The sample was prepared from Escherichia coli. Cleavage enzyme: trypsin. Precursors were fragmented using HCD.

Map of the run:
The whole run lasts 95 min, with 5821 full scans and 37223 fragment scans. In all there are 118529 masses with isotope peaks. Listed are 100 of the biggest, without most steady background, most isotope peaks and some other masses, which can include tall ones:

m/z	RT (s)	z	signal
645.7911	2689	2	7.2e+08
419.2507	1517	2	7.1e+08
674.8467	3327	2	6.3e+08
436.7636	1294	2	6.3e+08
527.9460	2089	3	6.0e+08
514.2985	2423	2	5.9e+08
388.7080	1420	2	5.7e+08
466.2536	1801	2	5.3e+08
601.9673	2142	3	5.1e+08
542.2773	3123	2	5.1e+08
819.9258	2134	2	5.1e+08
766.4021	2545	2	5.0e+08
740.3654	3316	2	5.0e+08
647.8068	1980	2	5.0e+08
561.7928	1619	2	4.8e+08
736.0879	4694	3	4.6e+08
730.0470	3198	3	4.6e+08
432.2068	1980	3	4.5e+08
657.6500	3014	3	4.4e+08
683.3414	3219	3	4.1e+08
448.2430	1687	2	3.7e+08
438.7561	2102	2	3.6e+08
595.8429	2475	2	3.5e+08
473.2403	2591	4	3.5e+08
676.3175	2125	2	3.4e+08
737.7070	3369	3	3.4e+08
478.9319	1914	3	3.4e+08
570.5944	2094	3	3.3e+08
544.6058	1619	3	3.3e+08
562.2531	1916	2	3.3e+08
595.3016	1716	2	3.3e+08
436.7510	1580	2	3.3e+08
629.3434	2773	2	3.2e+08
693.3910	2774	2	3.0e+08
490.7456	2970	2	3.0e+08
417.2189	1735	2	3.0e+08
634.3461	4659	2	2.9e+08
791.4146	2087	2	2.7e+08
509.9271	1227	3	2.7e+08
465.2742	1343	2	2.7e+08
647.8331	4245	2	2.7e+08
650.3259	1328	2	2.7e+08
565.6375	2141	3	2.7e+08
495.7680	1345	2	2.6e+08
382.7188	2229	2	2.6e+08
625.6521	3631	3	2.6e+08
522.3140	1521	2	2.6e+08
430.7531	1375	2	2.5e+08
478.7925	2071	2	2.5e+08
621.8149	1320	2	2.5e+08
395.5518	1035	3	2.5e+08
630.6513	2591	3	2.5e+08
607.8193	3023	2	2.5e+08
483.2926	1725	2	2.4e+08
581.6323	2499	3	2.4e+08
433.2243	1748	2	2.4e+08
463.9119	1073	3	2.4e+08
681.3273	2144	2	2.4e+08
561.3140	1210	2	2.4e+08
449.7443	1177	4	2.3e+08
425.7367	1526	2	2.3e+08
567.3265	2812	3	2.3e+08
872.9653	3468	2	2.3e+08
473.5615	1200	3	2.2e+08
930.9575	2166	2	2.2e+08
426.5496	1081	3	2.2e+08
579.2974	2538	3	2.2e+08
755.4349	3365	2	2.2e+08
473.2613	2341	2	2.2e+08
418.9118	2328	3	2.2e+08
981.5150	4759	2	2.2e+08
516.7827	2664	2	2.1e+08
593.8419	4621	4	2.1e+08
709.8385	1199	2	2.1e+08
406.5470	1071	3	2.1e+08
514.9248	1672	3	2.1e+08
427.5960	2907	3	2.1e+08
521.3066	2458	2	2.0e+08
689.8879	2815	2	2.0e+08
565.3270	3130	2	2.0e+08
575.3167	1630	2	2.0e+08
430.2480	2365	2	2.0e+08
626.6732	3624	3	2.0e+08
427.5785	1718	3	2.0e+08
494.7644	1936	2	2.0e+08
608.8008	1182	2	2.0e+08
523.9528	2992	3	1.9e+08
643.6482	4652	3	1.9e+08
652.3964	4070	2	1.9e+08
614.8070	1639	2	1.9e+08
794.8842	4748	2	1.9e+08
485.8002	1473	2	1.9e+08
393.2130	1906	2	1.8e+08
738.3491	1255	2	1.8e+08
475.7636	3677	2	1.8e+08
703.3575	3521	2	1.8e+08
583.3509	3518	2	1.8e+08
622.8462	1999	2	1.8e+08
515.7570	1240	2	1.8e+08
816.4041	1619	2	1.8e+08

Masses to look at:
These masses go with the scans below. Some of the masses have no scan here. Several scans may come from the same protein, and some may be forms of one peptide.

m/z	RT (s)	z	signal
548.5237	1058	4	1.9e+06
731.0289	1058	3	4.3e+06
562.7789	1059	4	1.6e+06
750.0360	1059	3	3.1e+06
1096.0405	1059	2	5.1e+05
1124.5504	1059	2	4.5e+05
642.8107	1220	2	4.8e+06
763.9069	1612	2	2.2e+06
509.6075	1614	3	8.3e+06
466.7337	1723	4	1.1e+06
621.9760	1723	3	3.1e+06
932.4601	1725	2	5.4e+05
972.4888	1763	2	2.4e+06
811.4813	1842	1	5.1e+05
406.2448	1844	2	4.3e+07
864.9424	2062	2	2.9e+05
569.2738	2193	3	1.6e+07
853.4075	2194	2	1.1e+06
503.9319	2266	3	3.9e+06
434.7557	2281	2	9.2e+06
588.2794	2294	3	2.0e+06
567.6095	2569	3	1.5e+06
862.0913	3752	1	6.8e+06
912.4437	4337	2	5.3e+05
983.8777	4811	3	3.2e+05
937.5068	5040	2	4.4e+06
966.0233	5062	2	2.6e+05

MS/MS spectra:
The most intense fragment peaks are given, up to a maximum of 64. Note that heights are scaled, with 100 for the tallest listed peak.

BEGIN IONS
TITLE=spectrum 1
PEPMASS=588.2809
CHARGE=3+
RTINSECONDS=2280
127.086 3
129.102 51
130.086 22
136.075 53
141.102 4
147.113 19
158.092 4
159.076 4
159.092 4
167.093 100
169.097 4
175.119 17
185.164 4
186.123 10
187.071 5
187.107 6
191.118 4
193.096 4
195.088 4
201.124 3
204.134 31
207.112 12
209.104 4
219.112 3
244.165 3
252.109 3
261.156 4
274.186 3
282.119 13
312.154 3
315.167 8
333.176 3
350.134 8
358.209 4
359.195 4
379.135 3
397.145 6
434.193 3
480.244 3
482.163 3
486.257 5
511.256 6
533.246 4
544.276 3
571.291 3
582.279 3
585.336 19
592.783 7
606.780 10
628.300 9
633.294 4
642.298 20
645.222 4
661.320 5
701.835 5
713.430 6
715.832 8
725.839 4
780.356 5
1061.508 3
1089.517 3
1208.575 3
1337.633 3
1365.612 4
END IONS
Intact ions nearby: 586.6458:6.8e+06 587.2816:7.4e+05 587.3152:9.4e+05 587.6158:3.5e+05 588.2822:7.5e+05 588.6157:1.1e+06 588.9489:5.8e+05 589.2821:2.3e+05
Peak assignments: [(147.113, "y1+ +K"), (204.134, "y2+ +G"), (333.176, "y3+ +E"), (167.093, "y3++"), (480.244, "y4+ +F"), (282.119, "b2+ +H[+57.0215]S"), (397.145, "b3+ +D"), (434.193, "b6++ +WQR"), (533.246, "b8++ +PT"), (606.780, "b9++ +F"), (642.298, "b10++ +A"), (715.832, "b11++ +F"), (780.356, "b12++ +E"), (129.102, "y1-H2O+"), (130.086, "y1-NH3+"), (186.123, "y2-H2O+"), (187.107, "y2-NH3+"), (315.167, "y3-H2O+"), (379.135, "b3-H2O+"), (633.294, "b10-H2O++"), (582.279, "p-H2O+++"), (159.076, "internal-EG-CO"), (187.071, "internal-EG"), (191.118, "internal-FA-CO"), (219.112, "internal-FA"), (159.092, "immonium W")]
Matches: {"H[+57.0215]SDWQRPTFAFEGK": "uncertain, 50%", "[+57.0215]-HSDWQRPTFAFEGK": "uncertain, 40%"}
These differ only in where the modification sits.

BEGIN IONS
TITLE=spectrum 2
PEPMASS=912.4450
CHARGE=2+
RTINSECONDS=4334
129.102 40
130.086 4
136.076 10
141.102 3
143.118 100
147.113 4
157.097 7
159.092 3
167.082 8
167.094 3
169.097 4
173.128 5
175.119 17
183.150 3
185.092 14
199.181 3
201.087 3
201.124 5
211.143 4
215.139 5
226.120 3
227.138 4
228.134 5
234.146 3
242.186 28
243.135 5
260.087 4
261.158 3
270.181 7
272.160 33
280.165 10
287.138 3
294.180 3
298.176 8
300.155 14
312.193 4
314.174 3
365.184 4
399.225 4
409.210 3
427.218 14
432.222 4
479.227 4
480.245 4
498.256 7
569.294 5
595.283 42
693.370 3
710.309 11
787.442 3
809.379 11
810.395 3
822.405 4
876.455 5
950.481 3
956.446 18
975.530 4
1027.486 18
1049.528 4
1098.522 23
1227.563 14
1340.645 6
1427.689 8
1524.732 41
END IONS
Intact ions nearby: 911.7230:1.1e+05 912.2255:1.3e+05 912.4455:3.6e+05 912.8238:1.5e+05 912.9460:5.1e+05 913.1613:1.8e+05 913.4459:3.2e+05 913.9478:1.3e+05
Peak assignments: [(175.119, "y1+ +R"), (432.222, "y4+ +GAE"), (595.283, "y5+ +Y"), (710.309, "y6+ +D"), (809.379, "y7+ +V"), (956.446, "y8+ +F"), (1027.486, "y9+ +A"), (1098.522, "y10+ +A"), (1227.563, "y11+ +E"), (1340.645, "y12+ +L"), (1427.689, "y13+ +S"), (1524.732, "y14+ +P"), (300.155, "b2+ +[+57.0215]-IE"), (287.138, "y2-NH3+"), (143.118, "a1+"), (272.160, "a2+"), (157.097, "internal-PS-CO"), (167.082, "internal-PS-H2O"), (173.128, "internal-SL-CO"), (185.092, "internal-PS"), (201.087, "internal-EA"), (201.124, "internal-SL"), (215.139, "internal-LE-CO"), (243.135, "internal-LE"), (280.165, "internal-PSL-H2O"), (298.176, "internal-PSL"), (314.174, "internal-LEA"), (427.218, "internal-EPSL"), (498.256, "internal-PSLEA"), (569.294, "internal-PSLEAA"), (136.076, "immonium Y")]
Matches: {"[+57.0215]-IEPSLEAAFVDYGAER": "favoured, 70%", "anything else": "outside chance, 30%"}

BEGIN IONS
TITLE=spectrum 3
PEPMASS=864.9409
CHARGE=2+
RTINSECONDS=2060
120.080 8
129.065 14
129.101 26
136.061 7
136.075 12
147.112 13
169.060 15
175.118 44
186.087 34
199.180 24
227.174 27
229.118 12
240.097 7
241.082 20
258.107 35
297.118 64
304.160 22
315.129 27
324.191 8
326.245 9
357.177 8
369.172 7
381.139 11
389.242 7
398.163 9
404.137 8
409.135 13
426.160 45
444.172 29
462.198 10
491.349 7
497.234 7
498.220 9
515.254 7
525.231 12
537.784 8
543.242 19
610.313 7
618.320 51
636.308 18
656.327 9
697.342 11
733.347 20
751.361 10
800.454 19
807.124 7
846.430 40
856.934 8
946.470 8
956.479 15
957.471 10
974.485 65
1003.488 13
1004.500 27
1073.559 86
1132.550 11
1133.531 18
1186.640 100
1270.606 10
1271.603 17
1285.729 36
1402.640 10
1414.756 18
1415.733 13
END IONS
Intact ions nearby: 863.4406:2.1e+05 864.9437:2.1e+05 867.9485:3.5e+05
Peak assignments: [(175.118, "y1+ +R"), (304.160, "y2+ +E"), (618.320, "y4+ +K[+57.0215]E"), (733.347, "y5+ +D"), (846.430, "y6+ +I"), (974.485, "y7+ +Q"), (1073.559, "y8+ +V"), (1186.640, "y9+ +I"), (1285.729, "y10+ +V"), (1414.756, "y11+ +E"), (315.129, "b3+ +EGQ"), (444.172, "b4+ +E"), (543.242, "b5+ +V"), (656.327, "b6+ +I"), (956.479, "y7-H2O+"), (957.471, "y7-NH3+"), (169.060, "b2-H2O+"), (297.118, "b3-H2O+"), (426.160, "b4-H2O+"), (525.231, "b5-H2O+"), (186.087, "internal-GQ"), (229.118, "internal-EV"), (240.097, "internal-QE-H2O"), (258.107, "internal-QE"), (357.177, "internal-QEV")]
Matches: {"EGQEVIVQIDK[+57.0215]EER": "uncertain, 50%", "EGQEVIVQIDKE[+57.0215]ER": "outside chance, 20%", "anything else": "outside chance, 30%"}
These differ only in where the modification sits.

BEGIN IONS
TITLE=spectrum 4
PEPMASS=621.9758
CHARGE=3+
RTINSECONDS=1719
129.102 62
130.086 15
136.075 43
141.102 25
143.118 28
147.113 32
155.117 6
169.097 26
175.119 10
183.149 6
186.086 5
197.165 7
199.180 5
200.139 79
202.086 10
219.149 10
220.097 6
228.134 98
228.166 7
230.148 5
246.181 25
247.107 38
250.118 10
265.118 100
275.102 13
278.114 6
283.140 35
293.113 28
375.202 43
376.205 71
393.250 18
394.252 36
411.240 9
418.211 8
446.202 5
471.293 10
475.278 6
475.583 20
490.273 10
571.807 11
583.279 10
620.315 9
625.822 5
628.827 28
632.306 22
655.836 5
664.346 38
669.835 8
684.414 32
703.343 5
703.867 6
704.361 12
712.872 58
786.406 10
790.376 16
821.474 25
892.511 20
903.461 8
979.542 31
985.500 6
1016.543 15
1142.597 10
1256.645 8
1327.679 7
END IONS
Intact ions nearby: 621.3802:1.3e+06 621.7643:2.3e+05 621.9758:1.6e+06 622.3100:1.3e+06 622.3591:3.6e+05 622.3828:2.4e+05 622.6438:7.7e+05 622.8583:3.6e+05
Peak assignments: [(147.113, "y1+ +K"), (471.293, "y4+ +PNI"), (684.414, "y6+ +GR"), (821.474, "y7+ +H"), (411.240, "y7++"), (892.511, "y8+ +A"), (979.542, "y9+ +S"), (490.273, "y9++"), (1142.597, "y10+ +Y"), (571.807, "y10++"), (1256.645, "y11+ +N"), (628.827, "y11++"), (1327.679, "y12+ +A"), (664.346, "y12++"), (712.872, "y13++ +P"), (475.583, "y13+++"), (786.406, "y14++ +F"), (293.113, "b2+ +EY"), (129.102, "y1-H2O+"), (130.086, "y1-NH3+"), (620.315, "y11-NH3++"), (655.836, "y12-NH3++"), (703.867, "y13-H2O++"), (704.361, "y13-NH3++"), (275.102, "b2-H2O+"), (265.118, "a2+"), (141.102, "internal-PA-CO"), (169.097, "internal-PA"), (186.086, "internal-AN"), (200.139, "internal-NI-CO"), (228.134, "internal-NI"), (250.118, "internal-NY-CO"), (278.114, "internal-NY"), (283.140, "internal-PAN"), (446.202, "internal-PANY"), (136.075, "immonium Y")]
Matches: {"EYFPANYSAHGRPNIK": "secure, 99%"}

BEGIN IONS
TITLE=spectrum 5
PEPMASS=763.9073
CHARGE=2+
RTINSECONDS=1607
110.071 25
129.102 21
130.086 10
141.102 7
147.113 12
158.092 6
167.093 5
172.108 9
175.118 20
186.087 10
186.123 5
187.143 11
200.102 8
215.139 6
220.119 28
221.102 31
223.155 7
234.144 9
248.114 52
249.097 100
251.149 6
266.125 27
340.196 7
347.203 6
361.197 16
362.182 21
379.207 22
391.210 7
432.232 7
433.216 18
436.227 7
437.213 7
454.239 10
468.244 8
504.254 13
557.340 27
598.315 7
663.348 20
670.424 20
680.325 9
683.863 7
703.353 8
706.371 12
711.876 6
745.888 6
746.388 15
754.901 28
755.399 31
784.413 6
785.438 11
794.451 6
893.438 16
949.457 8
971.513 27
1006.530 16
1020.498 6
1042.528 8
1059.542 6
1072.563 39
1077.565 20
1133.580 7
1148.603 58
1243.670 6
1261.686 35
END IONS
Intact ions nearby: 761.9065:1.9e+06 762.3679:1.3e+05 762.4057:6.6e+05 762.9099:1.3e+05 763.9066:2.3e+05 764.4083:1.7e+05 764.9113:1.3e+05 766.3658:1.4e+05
Peak assignments: [(147.113, "y1+ +K"), (234.144, "y2+ +S"), (468.244, "y4+ +FS"), (680.325, "y6+ +PD"), (893.438, "y8+ +GR"), (1006.530, "y9+ +L"), (1077.565, "y10+ +A"), (1148.603, "y11+ +A"), (1261.686, "y12+ +I"), (266.125, "b2+ +QH"), (379.207, "b3+ +I"), (129.102, "y1-H2O+"), (130.086, "y1-NH3+"), (1243.670, "y12-H2O+"), (248.114, "b2-H2O+"), (249.097, "b2-NH3+"), (361.197, "b3-H2O+"), (362.182, "b3-NH3+"), (432.232, "b4-H2O+"), (433.216, "b4-NH3+"), (504.254, "b5-NH3+"), (754.901, "p-H2O++"), (755.399, "p-NH3++"), (223.155, "internal-HI-CO"), (251.149, "internal-HI"), (110.071, "immonium H")]
Matches: {"QHIAALGRPDFSSK": "secure, 99%"}

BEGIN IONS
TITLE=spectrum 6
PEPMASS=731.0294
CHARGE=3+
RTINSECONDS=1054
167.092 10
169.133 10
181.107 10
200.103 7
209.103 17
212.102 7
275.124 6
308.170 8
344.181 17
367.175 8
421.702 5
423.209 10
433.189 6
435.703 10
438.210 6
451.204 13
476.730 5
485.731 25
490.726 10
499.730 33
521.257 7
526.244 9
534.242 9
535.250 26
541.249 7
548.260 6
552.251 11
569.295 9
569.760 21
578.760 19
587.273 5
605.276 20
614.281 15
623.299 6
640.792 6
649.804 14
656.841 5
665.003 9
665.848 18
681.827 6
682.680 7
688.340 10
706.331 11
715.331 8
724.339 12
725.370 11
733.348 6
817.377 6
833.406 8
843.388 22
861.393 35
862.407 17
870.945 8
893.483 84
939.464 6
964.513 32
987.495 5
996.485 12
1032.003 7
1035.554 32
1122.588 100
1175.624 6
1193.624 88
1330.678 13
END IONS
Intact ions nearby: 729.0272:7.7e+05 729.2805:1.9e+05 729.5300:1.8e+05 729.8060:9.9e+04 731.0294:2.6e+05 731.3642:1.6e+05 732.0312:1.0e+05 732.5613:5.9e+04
Peak assignments: [(344.181, "y3+ +PVE"), (569.295, "y5+ +PQ"), (893.483, "y8+ +PAR"), (964.513, "y9+ +A"), (1035.554, "y10+ +A"), (1122.588, "y11+ +S"), (1193.624, "y12+ +A"), (1330.678, "y13+ +H"), (665.848, "y13++"), (870.945, "y17++"), (939.464, "y18++ +H"), (996.485, "y20++ +GG"), (1032.003, "y21++ +A"), (688.340, "y21+++"), (200.103, "b3+ +GAA"), (451.204, "b6+ +GGH"), (552.251, "b7+ +T"), (623.299, "b8+ +A"), (724.339, "b9+ +T"), (861.393, "b10+ +H"), (499.730, "b11++ +H"), (535.250, "b12++ +A"), (578.760, "b13++ +S"), (614.281, "b14++ +A"), (649.804, "b15++ +A"), (1175.624, "y12-H2O+"), (656.841, "y13-H2O++"), (725.370, "y14-H2O++"), (987.495, "y20-H2O++"), (433.189, "b6-H2O+"), (534.242, "b7-H2O+"), (605.276, "b8-H2O+"), (706.331, "b9-H2O+"), (843.388, "b10-H2O+"), (490.726, "b11-H2O++"), (526.244, "b12-H2O++"), (569.760, "b13-H2O++"), (640.792, "b15-H2O++"), (423.209, "a6+"), (181.107, "internal-HA-CO"), (209.103, "internal-HA"), (275.124, "internal-HH"), (367.175, "internal-GHTA")]
Matches: {"GAAGGHTATHHASAAPARPQPVE": "secure, 99%"}

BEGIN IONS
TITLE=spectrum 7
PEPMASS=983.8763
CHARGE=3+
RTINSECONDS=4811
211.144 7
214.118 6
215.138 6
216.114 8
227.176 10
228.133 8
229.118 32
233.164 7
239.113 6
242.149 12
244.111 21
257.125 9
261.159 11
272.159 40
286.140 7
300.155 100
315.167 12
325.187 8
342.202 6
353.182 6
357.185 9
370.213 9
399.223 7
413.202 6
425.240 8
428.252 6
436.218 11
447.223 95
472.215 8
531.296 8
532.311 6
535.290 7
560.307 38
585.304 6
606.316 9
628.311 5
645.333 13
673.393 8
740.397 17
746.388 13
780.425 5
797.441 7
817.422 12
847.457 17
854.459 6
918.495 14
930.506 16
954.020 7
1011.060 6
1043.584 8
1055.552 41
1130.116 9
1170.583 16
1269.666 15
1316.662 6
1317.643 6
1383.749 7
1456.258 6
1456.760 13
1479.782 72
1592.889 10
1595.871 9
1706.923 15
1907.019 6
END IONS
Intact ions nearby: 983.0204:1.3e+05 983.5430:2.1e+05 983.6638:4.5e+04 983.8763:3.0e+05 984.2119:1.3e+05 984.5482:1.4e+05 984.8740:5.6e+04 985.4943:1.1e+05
Peak assignments: [(560.307, "y6+"), (1269.666, "y12+"), (1043.584, "y20++"), (1907.019, "b19+")]
Matches: {"GAALTTFISLAGSYLVLMPNNPRAGGISR with an M+2 precursor": "uncertain, 40%", "anything else": "uncertain, 60%"}

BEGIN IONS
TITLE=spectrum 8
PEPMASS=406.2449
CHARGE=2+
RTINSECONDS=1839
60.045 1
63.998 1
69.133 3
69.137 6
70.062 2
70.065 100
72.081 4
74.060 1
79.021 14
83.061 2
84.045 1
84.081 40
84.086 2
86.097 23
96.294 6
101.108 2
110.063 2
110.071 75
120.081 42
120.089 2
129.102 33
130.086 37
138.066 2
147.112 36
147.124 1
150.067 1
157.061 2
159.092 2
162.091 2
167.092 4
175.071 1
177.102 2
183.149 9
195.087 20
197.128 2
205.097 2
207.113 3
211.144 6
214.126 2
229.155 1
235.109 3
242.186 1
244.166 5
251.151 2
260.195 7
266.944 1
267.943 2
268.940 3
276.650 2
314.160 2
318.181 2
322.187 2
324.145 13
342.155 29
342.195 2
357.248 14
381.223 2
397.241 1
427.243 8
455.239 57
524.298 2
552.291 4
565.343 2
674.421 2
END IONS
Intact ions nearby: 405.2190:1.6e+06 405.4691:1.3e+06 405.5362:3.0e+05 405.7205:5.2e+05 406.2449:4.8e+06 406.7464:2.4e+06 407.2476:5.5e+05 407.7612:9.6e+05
Peak assignments: [(147.112, "y1+ +K"), (260.195, "y2+ +L"), (357.248, "y3+ +P"), (674.421, "y6+ +GFL"), (195.087, "b2+ +HG"), (342.155, "b3+ +F"), (455.239, "b4+ +L"), (552.291, "b5+ +P"), (276.650, "b5++"), (129.102, "y1-H2O+"), (130.086, "y1-NH3+"), (242.186, "y2-H2O+"), (324.145, "b3-H2O+"), (167.092, "a2+"), (314.160, "a3+"), (427.243, "a4+"), (524.298, "a5+"), (397.241, "p-H2O++"), (177.102, "internal-GF-CO"), (183.149, "internal-LP-CO"), (205.097, "internal-GF"), (211.144, "internal-LP"), (318.181, "internal-GFL"), (70.065, "immonium P"), (84.081, "immonium K-NH3"), (86.097, "immonium L/I"), (101.108, "immonium K"), (110.071, "immonium H"), (120.081, "immonium F")]
Matches: {"HGFLPLK": "secure, 99%"}

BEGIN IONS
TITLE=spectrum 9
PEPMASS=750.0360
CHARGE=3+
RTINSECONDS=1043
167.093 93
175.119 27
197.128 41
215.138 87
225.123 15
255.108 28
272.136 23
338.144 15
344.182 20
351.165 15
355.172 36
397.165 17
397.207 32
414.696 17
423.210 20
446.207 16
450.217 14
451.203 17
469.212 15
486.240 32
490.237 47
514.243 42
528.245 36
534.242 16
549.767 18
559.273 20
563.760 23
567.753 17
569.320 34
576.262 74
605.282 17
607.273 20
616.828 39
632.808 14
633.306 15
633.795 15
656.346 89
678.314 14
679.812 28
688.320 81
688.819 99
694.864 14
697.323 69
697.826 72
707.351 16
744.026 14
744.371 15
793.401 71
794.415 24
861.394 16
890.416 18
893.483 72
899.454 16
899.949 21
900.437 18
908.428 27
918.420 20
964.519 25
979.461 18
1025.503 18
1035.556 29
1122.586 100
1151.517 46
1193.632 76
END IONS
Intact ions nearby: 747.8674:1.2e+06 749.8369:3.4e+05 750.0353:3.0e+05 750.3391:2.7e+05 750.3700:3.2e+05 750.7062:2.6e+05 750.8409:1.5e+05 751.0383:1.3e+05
Peak assignments: [(344.182, "y3+ +PVE"), (893.483, "y8+"), (964.519, "y9+ +A"), (1035.556, "y10+ +A"), (1122.586, "y11+ +S"), (1193.632, "y12+ +A"), (899.454, "y17++"), (707.351, "y21+++"), (451.203, "b6+"), (861.394, "b10+"), (528.245, "b11++ +H[+57.0215]"), (563.760, "b12++ +A"), (607.273, "b13++ +S"), (678.314, "b15++ +AA"), (534.242, "b7-H2O+"), (605.282, "b8-H2O+"), (633.795, "b14-H2O++"), (423.210, "a6+"), (744.026, "p-H2O+++"), (899.949, "y17++ 13C")]
Matches: {"GAAGGHTATHH[+57.0215]ASAAPARPQPVE": "outside chance, 20%", "GAAGGHTATH[+57.0215]HASAAPARPQPVE": "outside chance, 20%", "anything else": "uncertain, 60%"}
These differ only in where the modification sits.

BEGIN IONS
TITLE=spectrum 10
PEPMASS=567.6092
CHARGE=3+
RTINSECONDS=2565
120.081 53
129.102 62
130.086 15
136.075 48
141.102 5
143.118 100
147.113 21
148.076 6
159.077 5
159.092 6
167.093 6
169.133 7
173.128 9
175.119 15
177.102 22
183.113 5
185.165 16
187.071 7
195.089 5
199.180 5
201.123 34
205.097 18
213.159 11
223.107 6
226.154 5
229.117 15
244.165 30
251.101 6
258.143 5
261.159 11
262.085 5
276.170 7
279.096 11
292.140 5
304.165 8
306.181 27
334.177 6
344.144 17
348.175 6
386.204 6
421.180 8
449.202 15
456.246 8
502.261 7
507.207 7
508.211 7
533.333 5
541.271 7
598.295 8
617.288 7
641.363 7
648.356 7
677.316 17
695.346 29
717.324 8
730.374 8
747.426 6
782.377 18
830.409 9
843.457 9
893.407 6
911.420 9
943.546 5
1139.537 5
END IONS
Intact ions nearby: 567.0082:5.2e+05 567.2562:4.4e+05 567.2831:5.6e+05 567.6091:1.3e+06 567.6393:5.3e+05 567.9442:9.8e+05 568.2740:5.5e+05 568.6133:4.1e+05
Peak assignments: [(147.113, "y1+ +K"), (541.271, "y4+ +HEQ"), (598.295, "y5+ +G"), (695.346, "y6+ +P"), (348.175, "y6++"), (782.377, "y7+ +S"), (911.420, "y8+ +E"), (1139.537, "y10+ +DI"), (334.177, "b2+ +[+57.0215]-LY"), (449.202, "b3+ +D"), (677.316, "b5+ +LD"), (129.102, "y1-H2O+"), (130.086, "y1-NH3+"), (258.143, "y2-NH3+"), (386.204, "y3-H2O+"), (893.407, "y8-H2O+"), (143.118, "a1+"), (306.181, "a2+"), (292.140, "internal-PGH"), (344.144, "internal-DLD"), (421.180, "internal-PGHE"), (507.207, "internal-YDLD"), (136.075, "immonium Y")]
Matches: {"[+57.0215]-LYDLDIESPGHEQK": "favoured, 75%", "anything else": "outside chance, 25%"}

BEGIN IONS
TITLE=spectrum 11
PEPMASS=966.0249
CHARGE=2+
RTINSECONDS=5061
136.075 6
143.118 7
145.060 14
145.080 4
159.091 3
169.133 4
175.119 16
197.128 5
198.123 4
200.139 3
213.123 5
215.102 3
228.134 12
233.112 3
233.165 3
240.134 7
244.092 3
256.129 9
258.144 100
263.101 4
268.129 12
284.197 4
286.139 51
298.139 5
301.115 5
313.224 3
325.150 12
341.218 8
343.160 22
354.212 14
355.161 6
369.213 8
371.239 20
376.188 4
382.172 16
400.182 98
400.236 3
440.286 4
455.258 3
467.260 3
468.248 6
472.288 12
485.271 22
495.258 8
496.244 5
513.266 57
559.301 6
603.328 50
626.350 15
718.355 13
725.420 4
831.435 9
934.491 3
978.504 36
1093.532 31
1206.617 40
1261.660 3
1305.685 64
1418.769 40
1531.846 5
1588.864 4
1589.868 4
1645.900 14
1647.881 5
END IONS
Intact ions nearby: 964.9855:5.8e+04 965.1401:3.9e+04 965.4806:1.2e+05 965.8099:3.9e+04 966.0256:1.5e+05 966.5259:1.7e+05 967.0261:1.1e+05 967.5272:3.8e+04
Peak assignments: [(175.119, "y1+ +R"), (371.239, "y3+ +PV"), (472.288, "y4+ +T"), (603.328, "y5+ +M"), (718.355, "y6+ +D"), (831.435, "y7+ +I"), (978.504, "y8+ +F"), (1093.532, "y9+ +D"), (1206.617, "y10+ +I"), (1305.685, "y11+ +V"), (1418.769, "y12+ +I"), (1531.846, "y13+ +L"), (1588.864, "y14+ +G"), (1645.900, "y15+ +G"), (286.139, "b2+ +[+57.0215]-DL"), (343.160, "b3+ +G"), (400.182, "b4+ +G"), (513.266, "b5+ +L"), (626.350, "b6+ +I"), (725.420, "b7+ +V"), (354.212, "y3-NH3+"), (455.258, "y4-NH3+"), (268.129, "b2-H2O+"), (325.150, "b3-H2O+"), (382.172, "b4-H2O+"), (495.258, "b5-H2O+"), (145.060, "a1+"), (258.144, "a2+"), (485.271, "a5+"), (169.133, "internal-PV-CO"), (197.128, "internal-PV"), (228.134, "internal-LGG"), (263.101, "internal-DF"), (284.197, "internal-GLI"), (341.218, "internal-LGGL"), (376.188, "internal-IDF"), (1589.868, "y14+ 13C")]
Matches: {"[+57.0215]-DLGGLIVIDFIDMTPVR": "outside chance, 30%", "D[+57.0215]LGGLIVIDFIDMTPVR": "outside chance, 5%", "anything else": "favoured, 65%"}
These differ only in where the modification sits.

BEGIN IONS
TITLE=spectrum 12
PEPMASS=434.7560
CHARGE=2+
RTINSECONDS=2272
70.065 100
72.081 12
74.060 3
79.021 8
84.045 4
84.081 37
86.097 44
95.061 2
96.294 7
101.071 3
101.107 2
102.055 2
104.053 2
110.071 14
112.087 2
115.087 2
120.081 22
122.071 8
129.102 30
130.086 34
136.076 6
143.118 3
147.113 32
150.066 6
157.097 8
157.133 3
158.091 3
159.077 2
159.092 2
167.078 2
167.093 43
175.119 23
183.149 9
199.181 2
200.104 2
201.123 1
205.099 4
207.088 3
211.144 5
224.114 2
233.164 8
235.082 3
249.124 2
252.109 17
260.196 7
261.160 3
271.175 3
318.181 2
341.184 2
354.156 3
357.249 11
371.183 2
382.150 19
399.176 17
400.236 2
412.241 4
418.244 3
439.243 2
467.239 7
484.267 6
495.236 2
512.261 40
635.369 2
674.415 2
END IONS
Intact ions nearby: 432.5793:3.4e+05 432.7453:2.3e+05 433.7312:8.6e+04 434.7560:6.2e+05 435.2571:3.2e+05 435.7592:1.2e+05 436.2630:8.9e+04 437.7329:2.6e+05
Against scan 8, the neutral mass is about 57.02 Da heavier. Recurring here: that scan's y1+, y2+, y3+ and y6+. Shifted by that mass: scan 8's b2+ to 252.109, b3+ to 399.176, b4+ to 512.261.
Peak assignments: [(147.113, "y1+ +K"), (260.196, "y2+ +L"), (357.249, "y3+ +P"), (674.415, "y6+ +GFL"), (252.109, "b2+ +[+57.0215]-HG"), (399.176, "b3+ +F"), (512.261, "b4+ +L"), (129.102, "y1-H2O+"), (130.086, "y1-NH3+"), (167.093, "a1+"), (224.114, "a2+"), (371.183, "a3+"), (484.267, "a4+"), (183.149, "internal-LP-CO"), (211.144, "internal-LP"), (233.164, "internal-FL-CO"), (261.160, "internal-FL"), (318.181, "internal-GFL"), (70.065, "immonium P"), (84.081, "immonium K-NH3"), (86.097, "immonium L/I"), (101.107, "immonium K"), (110.071, "immonium H"), (120.081, "immonium F")]
Matches: {"[+57.0215]-HGFLPLK": "favoured, 70%", "H[+57.0215]GFLPLK": "outside chance, 15%"}
These differ only in where the modification sits.

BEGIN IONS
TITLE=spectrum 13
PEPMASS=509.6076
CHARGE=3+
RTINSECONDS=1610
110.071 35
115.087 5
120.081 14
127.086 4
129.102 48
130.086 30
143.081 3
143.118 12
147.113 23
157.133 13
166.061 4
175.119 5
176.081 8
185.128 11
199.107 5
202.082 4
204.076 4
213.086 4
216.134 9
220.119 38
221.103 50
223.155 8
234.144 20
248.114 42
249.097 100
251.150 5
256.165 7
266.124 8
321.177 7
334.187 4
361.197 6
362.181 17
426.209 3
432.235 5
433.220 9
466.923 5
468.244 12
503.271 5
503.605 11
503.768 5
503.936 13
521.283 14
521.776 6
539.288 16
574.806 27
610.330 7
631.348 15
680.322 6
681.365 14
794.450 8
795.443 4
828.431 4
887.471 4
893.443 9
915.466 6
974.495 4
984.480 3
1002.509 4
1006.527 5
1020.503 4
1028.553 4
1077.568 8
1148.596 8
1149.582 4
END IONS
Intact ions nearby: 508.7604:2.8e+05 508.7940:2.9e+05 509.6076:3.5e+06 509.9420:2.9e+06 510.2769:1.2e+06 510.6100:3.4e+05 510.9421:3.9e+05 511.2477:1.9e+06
Same neutral mass as scan 5, at another charge and at about the same time. Recurring here: scan 5's y1+, y2+, y4+, y6+, y8+, y9+, y10+ and y11+.
Peak assignments: [(147.113, "y1+ +K"), (234.144, "y2+ +S"), (321.177, "y3+ +S"), (468.244, "y4+ +F"), (680.322, "y6+ +PD"), (893.443, "y8+ +GR"), (1006.527, "y9+ +L"), (503.768, "y9++"), (1077.568, "y10+ +A"), (539.288, "y10++"), (1148.596, "y11+ +A"), (574.806, "y11++"), (631.348, "y12++ +I"), (466.923, "y13+++ +H"), (266.124, "b2+ +QH"), (521.283, "b5+ +IAA"), (129.102, "y1-H2O+"), (130.086, "y1-NH3+"), (216.134, "y2-H2O+"), (248.114, "b2-H2O+"), (249.097, "b2-NH3+"), (361.197, "b3-H2O+"), (362.181, "b3-NH3+"), (432.235, "b4-H2O+"), (433.220, "b4-NH3+"), (503.271, "b5-H2O+"), (521.776, "b10-NH3++"), (503.605, "p-H2O+++"), (503.936, "p-NH3+++"), (115.087, "internal-AA-CO"), (143.081, "internal-AA"), (157.133, "internal-IA-CO"), (185.128, "internal-IA"), (213.086, "internal-PD"), (223.155, "internal-HI-CO"), (251.150, "internal-HI"), (256.165, "internal-IAA"), (426.209, "internal-GRPD"), (110.071, "immonium H"), (120.081, "immonium F")]
Matches: {"QHIAALGRPDFSSK": "secure, 99%"}

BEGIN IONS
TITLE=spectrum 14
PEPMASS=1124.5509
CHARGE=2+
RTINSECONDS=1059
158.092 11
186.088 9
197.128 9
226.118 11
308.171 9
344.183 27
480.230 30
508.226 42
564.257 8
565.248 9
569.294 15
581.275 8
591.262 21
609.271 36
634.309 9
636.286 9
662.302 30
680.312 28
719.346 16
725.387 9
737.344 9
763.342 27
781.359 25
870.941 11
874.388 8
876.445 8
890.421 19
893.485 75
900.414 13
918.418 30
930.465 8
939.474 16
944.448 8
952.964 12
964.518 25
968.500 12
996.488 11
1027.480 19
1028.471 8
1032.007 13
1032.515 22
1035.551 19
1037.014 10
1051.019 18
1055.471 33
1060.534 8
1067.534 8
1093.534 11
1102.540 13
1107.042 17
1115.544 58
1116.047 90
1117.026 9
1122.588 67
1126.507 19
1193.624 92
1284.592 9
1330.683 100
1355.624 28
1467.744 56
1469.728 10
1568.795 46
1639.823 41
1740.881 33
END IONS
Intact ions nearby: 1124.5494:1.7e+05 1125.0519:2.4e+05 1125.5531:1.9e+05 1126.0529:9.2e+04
Compared with scan 6, the neutral mass is about 57.02 Da heavier. Recurring here: that scan's y10+, y11+, y12+, y13+, y17++, y18++, y20++ and y21++. Shifted by that mass: scan 6's b6+ to 508.226, b7+ to 609.271, b8+ to 680.312, b9+ to 781.359, b10+ to 918.418.
Peak assignments: [(344.183, "y3+ +PVE"), (569.294, "y5+ +PQ"), (725.387, "y6+ +R"), (893.485, "y8+ +PA"), (964.518, "y9+ +A"), (1035.551, "y10+ +A"), (1122.588, "y11+ +S"), (1193.624, "y12+ +A"), (1330.683, "y13+ +H"), (1467.744, "y14+ +H"), (1568.795, "y15+ +T"), (1639.823, "y16+ +A"), (1740.881, "y17+ +T"), (870.941, "y17++"), (939.474, "y18++ +H"), (996.488, "y20++ +GG"), (1032.007, "y21++ +A"), (1067.534, "y22++ +A"), (186.088, "b2+ +[+57.0215]-GA"), (508.226, "b6+"), (609.271, "b7+ +T"), (680.312, "b8+ +A"), (781.359, "b9+ +T"), (918.418, "b10+ +H"), (1055.471, "b11+ +H"), (1126.507, "b12+ +A"), (1284.592, "b14+ +SA"), (1355.624, "b15+ +A"), (952.964, "b20++"), (1051.019, "b22++ +PV"), (876.445, "y8-NH3+"), (930.465, "y18-H2O++"), (591.262, "b7-H2O+"), (662.302, "b8-H2O+"), (763.342, "b9-H2O+"), (900.414, "b10-H2O+"), (944.448, "b20-NH3++"), (158.092, "a2+"), (480.230, "a6+"), (581.275, "a7+"), (890.421, "a10+"), (1027.480, "a11+"), (1115.544, "p-H2O++"), (1116.047, "p-NH3++"), (197.128, "internal-PV"), (226.118, "internal-PQ"), (1032.515, "y21++ 13C")]
Matches: {"[+57.0215]-GAAGGHTATHHASAAPARPQPVE": "probable, 90%"}

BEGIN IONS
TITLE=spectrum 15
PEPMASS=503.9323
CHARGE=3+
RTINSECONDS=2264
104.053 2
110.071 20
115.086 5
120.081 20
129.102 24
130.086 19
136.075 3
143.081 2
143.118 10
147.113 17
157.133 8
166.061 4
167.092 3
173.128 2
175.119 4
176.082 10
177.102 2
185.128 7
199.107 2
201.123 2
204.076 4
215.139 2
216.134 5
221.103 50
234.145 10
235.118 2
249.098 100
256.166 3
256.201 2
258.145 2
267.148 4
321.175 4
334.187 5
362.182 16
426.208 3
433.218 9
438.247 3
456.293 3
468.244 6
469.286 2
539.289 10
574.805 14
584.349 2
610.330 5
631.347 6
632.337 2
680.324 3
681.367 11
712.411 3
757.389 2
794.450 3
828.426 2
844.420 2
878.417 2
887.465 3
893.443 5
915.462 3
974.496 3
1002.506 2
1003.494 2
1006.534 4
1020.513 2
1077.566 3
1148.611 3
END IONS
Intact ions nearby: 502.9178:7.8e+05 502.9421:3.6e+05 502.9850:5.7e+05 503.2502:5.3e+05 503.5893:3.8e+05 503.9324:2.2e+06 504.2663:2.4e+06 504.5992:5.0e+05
Compared with scan 5, the neutral mass is about 17.02 Da lighter. Shared peaks include that scan's y1+, y2+, y4+, y6+, y8+, y9+, y10+ and y11+. Shifted by that mass: that scan's b2+ to 249.098, b3+ to 362.182.
Peak assignments: [(147.113, "y1+ +K"), (234.145, "y2+ +S"), (321.175, "y3+ +S"), (468.244, "y4+ +F"), (680.324, "y6+ +PD"), (893.443, "y8+ +GR"), (1006.534, "y9+ +L"), (1077.566, "y10+ +A"), (539.289, "y10++"), (1148.611, "y11+ +A"), (574.805, "y11++"), (631.347, "y12++ +I"), (249.098, "b2+ +[-17.0265]-QH"), (362.182, "b3+ +I"), (433.218, "b4+ +A"), (129.102, "y1-H2O+"), (130.086, "y1-NH3+"), (216.134, "y2-H2O+"), (221.103, "a2+"), (334.187, "a3+"), (115.086, "internal-AA-CO"), (143.081, "internal-AA"), (157.133, "internal-IA-CO"), (185.128, "internal-IA"), (256.166, "internal-IAA"), (426.208, "internal-GRPD"), (110.071, "immonium H"), (120.081, "immonium F")]
Matches: {"[-17.0265]-QHIAALGRPDFSSK": "secure, 99%"}

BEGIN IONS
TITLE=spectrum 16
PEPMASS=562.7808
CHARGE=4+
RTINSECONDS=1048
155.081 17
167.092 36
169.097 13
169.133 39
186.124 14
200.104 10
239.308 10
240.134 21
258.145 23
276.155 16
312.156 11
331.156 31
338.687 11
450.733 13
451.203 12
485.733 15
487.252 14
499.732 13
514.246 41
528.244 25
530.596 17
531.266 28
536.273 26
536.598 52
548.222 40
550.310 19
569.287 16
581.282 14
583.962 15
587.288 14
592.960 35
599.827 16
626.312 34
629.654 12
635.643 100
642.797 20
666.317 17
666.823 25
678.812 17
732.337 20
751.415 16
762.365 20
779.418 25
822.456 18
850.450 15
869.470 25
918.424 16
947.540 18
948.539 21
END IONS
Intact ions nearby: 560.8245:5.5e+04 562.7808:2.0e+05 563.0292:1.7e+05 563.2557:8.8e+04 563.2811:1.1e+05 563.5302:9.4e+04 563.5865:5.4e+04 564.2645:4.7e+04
Peak assignments: [(569.287, "y5+"), (200.104, "b3+ +GAA"), (451.203, "b6+ +GGH"), (918.424, "b10+"), (528.244, "b11++ +H"), (642.797, "b14++ +ASA"), (762.365, "b17++ +APA"), (592.960, "b19+++ +RP"), (635.643, "b20+++ +Q"), (779.418, "y7-NH3+"), (240.134, "internal-AAP"), (550.310, "internal-PARPQ")]
Matches: {"GAAGGHTATH[+57.0215]HASAAPARPQPVE": "outside chance, 20%", "GAAGGHTATHH[+57.0215]ASAAPARPQPVE": "outside chance, 10%", "anything else": "favoured, 70%"}
These differ only in where the modification sits.

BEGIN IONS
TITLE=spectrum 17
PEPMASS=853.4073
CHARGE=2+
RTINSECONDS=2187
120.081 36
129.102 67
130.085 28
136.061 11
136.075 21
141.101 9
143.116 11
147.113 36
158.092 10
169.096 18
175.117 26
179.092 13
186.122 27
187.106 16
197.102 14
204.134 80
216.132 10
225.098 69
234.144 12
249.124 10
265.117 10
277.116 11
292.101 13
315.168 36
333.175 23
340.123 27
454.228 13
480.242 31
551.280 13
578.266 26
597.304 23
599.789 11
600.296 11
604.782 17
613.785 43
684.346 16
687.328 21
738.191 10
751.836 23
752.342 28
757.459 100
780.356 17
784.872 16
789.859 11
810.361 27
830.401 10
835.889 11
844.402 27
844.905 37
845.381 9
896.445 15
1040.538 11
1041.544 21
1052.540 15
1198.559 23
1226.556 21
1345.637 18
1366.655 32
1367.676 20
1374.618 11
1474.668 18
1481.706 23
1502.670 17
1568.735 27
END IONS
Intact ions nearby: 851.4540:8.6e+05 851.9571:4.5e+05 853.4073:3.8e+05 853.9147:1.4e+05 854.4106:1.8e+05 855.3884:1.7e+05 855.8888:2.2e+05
Peak assignments: [(147.113, "y1+ +K"), (204.134, "y2+ +G"), (333.175, "y3+ +E"), (480.242, "y4+ +F"), (551.280, "y5+ +A"), (896.445, "y8+ +PTF"), (1052.540, "y9+ +R"), (1481.706, "y12+ +DWQ"), (1568.735, "y13+ +S"), (784.872, "y13++"), (225.098, "b2+ +HS"), (340.123, "b3+ +D"), (810.361, "b6+ +WQR"), (578.266, "b9++ +PTF"), (1226.556, "b10+ +A"), (613.785, "b10++"), (687.328, "b11++ +F"), (1502.670, "b12+ +E"), (751.836, "b12++"), (780.356, "b13++ +G"), (129.102, "y1-H2O+"), (130.085, "y1-NH3+"), (186.122, "y2-H2O+"), (187.106, "y2-NH3+"), (315.168, "y3-H2O+"), (604.782, "b10-H2O++"), (197.102, "a2+"), (1474.668, "a12+"), (844.402, "p-H2O++"), (249.124, "internal-TF"), (277.116, "internal-FE"), (120.081, "immonium F"), (752.342, "b12++ 13C"), (844.905, "p-H2O++ 13C")]
Matches: {"HSDWQRPTFAFEGK": "secure, 99%"}

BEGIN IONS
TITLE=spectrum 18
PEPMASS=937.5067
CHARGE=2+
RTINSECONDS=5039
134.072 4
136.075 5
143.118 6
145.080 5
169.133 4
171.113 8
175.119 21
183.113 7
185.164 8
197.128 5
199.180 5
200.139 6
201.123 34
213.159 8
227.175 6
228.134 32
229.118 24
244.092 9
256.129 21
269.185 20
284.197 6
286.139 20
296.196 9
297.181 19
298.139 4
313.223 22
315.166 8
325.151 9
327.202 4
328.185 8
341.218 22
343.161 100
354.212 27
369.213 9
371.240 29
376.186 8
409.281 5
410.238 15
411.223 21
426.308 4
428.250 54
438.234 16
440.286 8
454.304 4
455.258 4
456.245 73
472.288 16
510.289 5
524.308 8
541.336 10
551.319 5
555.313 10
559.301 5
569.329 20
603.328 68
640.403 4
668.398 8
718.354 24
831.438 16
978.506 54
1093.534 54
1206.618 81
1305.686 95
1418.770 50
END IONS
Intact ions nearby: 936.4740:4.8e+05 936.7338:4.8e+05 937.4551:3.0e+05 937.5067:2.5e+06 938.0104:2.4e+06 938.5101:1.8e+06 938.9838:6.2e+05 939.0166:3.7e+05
Peak assignments: [(175.119, "y1+ +R"), (371.240, "y3+ +PV"), (472.288, "y4+ +T"), (603.328, "y5+ +M"), (718.354, "y6+ +D"), (831.438, "y7+ +I"), (978.506, "y8+ +F"), (1093.534, "y9+ +D"), (1206.618, "y10+ +I"), (1305.686, "y11+ +V"), (1418.770, "y12+ +I"), (229.118, "b2+ +DL"), (286.139, "b3+ +G"), (343.161, "b4+ +G"), (456.245, "b5+ +L"), (569.329, "b6+ +I"), (668.398, "b7+ +V"), (354.212, "y3-NH3+"), (455.258, "y4-NH3+"), (325.151, "b4-H2O+"), (438.234, "b5-H2O+"), (551.319, "b6-H2O+"), (201.123, "a2+"), (315.166, "a4+"), (428.250, "a5+"), (541.336, "a6+"), (640.403, "a7+"), (143.118, "internal-LG-CO"), (169.133, "internal-PV-CO"), (171.113, "internal-LG"), (185.164, "internal-IV-CO"), (197.128, "internal-PV"), (199.180, "internal-LI-CO"), (213.159, "internal-IV"), (227.175, "internal-LI"), (228.134, "internal-LGG"), (284.197, "internal-GLI"), (328.185, "internal-VID"), (341.218, "internal-LGGL"), (376.186, "internal-IDF")]
Matches: {"DLGGLIVIDFIDMTPVR": "secure, 99%"}

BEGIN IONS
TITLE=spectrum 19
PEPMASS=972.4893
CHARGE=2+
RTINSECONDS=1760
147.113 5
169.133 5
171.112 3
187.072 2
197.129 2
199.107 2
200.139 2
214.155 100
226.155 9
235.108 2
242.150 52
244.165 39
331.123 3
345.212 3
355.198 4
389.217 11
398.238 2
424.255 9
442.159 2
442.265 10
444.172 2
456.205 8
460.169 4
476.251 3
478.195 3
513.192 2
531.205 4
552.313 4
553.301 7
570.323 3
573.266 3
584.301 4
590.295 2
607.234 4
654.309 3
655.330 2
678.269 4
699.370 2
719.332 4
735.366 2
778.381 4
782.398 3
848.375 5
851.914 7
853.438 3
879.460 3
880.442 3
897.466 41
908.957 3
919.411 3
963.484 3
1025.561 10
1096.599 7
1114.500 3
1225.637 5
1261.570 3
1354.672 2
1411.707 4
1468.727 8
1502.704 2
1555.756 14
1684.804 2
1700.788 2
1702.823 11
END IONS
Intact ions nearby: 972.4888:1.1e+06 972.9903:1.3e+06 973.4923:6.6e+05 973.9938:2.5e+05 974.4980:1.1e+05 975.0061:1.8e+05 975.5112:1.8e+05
Peak assignments: [(147.113, "y1+ +K"), (244.165, "y2+ +P"), (1096.599, "y10+"), (1225.637, "y11+ +E"), (1354.672, "y12+ +E"), (1411.707, "y13+ +G"), (1468.727, "y14+ +G"), (1555.756, "y15+ +S"), (778.381, "y15++"), (1702.823, "y16+ +F"), (851.914, "y16++"), (242.150, "b2+ +[+57.0215]-AL"), (389.217, "b3+ +F"), (476.251, "b4+ +S"), (590.295, "b6+ +GG"), (719.332, "b7+ +E"), (848.375, "b8+ +E"), (226.155, "y2-H2O+"), (1684.804, "y16-H2O+"), (214.155, "a2+"), (963.484, "p-H2O++"), (171.112, "internal-PT-CO"), (187.072, "internal-GE"), (199.107, "internal-PT"), (235.108, "internal-FS"), (331.123, "internal-SGGE"), (456.205, "internal-PTEQ")]
Matches: {"[+57.0215]-ALFSGGEETKPTEQPAPK": "favoured, 70%", "anything else": "outside chance, 30%"}

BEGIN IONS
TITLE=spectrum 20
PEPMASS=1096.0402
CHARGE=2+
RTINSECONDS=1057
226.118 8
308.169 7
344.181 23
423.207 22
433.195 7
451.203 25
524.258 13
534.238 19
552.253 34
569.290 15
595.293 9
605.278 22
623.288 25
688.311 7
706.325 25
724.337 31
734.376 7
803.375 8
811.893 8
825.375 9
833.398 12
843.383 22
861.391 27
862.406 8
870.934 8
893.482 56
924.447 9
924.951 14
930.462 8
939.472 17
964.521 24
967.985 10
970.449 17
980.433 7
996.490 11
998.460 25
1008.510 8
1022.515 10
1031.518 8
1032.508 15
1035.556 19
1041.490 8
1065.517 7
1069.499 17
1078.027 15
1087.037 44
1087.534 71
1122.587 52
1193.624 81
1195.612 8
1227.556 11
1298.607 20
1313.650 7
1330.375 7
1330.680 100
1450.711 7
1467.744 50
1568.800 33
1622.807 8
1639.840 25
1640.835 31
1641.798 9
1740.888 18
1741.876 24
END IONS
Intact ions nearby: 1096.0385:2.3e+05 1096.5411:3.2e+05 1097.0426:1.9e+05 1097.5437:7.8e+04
Same neutral mass as scan 6, in a different charge state and at about the same time. The peaks in common include that scan's y9+, y10+, y11+, y12+, y13+, y17++, y18++ and y20++.
Peak assignments: [(344.181, "y3+ +PVE"), (569.290, "y5+ +PQ"), (893.482, "y8+ +PAR"), (964.521, "y9+ +A"), (1035.556, "y10+ +A"), (1122.587, "y11+ +S"), (1193.624, "y12+ +A"), (1330.680, "y13+ +H"), (1467.744, "y14+ +H"), (734.376, "y14++"), (1568.800, "y15+ +T"), (1639.840, "y16+ +A"), (1740.888, "y17+ +T"), (870.934, "y17++"), (939.472, "y18++ +H"), (967.985, "y19++ +G"), (996.490, "y20++ +G"), (451.203, "b6+"), (552.253, "b7+ +T"), (623.288, "b8+ +A"), (724.337, "b9+ +T"), (861.391, "b10+ +H"), (998.460, "b11+ +H"), (1069.499, "b12+ +A"), (1227.556, "b14+ +SA"), (1298.607, "b15+ +A"), (1622.807, "b18+ +PAR"), (811.893, "b18++"), (924.447, "b20++ +PQ"), (1022.515, "b22++ +PV"), (1313.650, "y13-NH3+"), (1450.711, "y14-NH3+"), (930.462, "y18-H2O++"), (433.195, "b6-H2O+"), (534.238, "b7-H2O+"), (605.278, "b8-H2O+"), (706.325, "b9-H2O+"), (843.383, "b10-H2O+"), (980.433, "b11-H2O+"), (803.375, "b18-NH3++"), (423.207, "a6+"), (524.258, "a7+"), (595.293, "a8+"), (833.398, "a10+"), (1041.490, "a12+"), (1087.037, "p-H2O++"), (1087.534, "p-NH3++"), (226.118, "internal-PQ"), (924.951, "b20++ 13C"), (1640.835, "y16+ 13C"), (1741.876, "y17+ 13C")]
Matches: {"GAAGGHTATHHASAAPARPQPVE": "secure, 99%"}

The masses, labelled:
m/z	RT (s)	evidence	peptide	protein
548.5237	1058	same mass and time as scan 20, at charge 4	GAAGGHTATHHASAAPARPQPVE	rne
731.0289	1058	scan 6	GAAGGHTATHHASAAPARPQPVE	rne
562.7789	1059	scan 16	GAAGGHTATH[+57.0215]HASAAPARPQPVE (only a guess)	rne, if the peptide is right
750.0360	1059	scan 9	GAAGGHTATHH[+57.0215]ASAAPARPQPVE (only a guess)	rne, if the peptide is right
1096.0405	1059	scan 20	GAAGGHTATHHASAAPARPQPVE	rne
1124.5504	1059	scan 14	[+57.0215]-GAAGGHTATHHASAAPARPQPVE	rne
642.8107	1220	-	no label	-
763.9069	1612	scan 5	QHIAALGRPDFSSK	rne
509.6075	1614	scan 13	QHIAALGRPDFSSK	rne
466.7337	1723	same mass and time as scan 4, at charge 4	EYFPANYSAHGRPNIK	rne
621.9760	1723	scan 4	EYFPANYSAHGRPNIK	rne
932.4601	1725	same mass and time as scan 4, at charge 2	EYFPANYSAHGRPNIK	rne
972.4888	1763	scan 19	[+57.0215]-ALFSGGEETKPTEQPAPK (uncertain)	rne, if the peptide is right
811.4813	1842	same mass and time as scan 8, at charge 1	HGFLPLK	rne
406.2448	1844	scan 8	HGFLPLK	rne
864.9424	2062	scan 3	EGQEVIVQIDK[+57.0215]EER (uncertain)	rne, if the peptide is right
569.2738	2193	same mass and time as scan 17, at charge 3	HSDWQRPTFAFEGK	rne
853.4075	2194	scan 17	HSDWQRPTFAFEGK	rne
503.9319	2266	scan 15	[-17.0265]-QHIAALGRPDFSSK	rne
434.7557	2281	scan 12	[+57.0215]-HGFLPLK (site uncertain)	rne
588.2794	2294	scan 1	H[+57.0215]SDWQRPTFAFEGK (site uncertain)	rne
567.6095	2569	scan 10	[+57.0215]-LYDLDIESPGHEQK (uncertain)	rne, if the peptide is right
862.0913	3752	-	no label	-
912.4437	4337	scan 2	[+57.0215]-IEPSLEAAFVDYGAER (uncertain)	rne, if the peptide is right
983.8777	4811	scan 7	GAALTTFISLAGSYLVLMPNNPRAGGISR with an M+2 precursor (only a guess)	rne, if the peptide is right
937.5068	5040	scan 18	DLGGLIVIDFIDMTPVR	rne
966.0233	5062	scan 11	[+57.0215]-DLGGLIVIDFIDMTPVR (only a guess)	rne, if the peptide is right

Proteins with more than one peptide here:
- Scans 1, 4, 5, 6, 8, 12, 13, 14, 15, 17, 18 and 20: 6 peptides of Ribonuclease E (rne, P21513). These scans cover residues 65-71, 76-91, 242-255, 338-354 and 1025-1061 of its 1061 residues. Scans 2, 3, 7, 9, 10, 11, 16 and 19 may belong here too.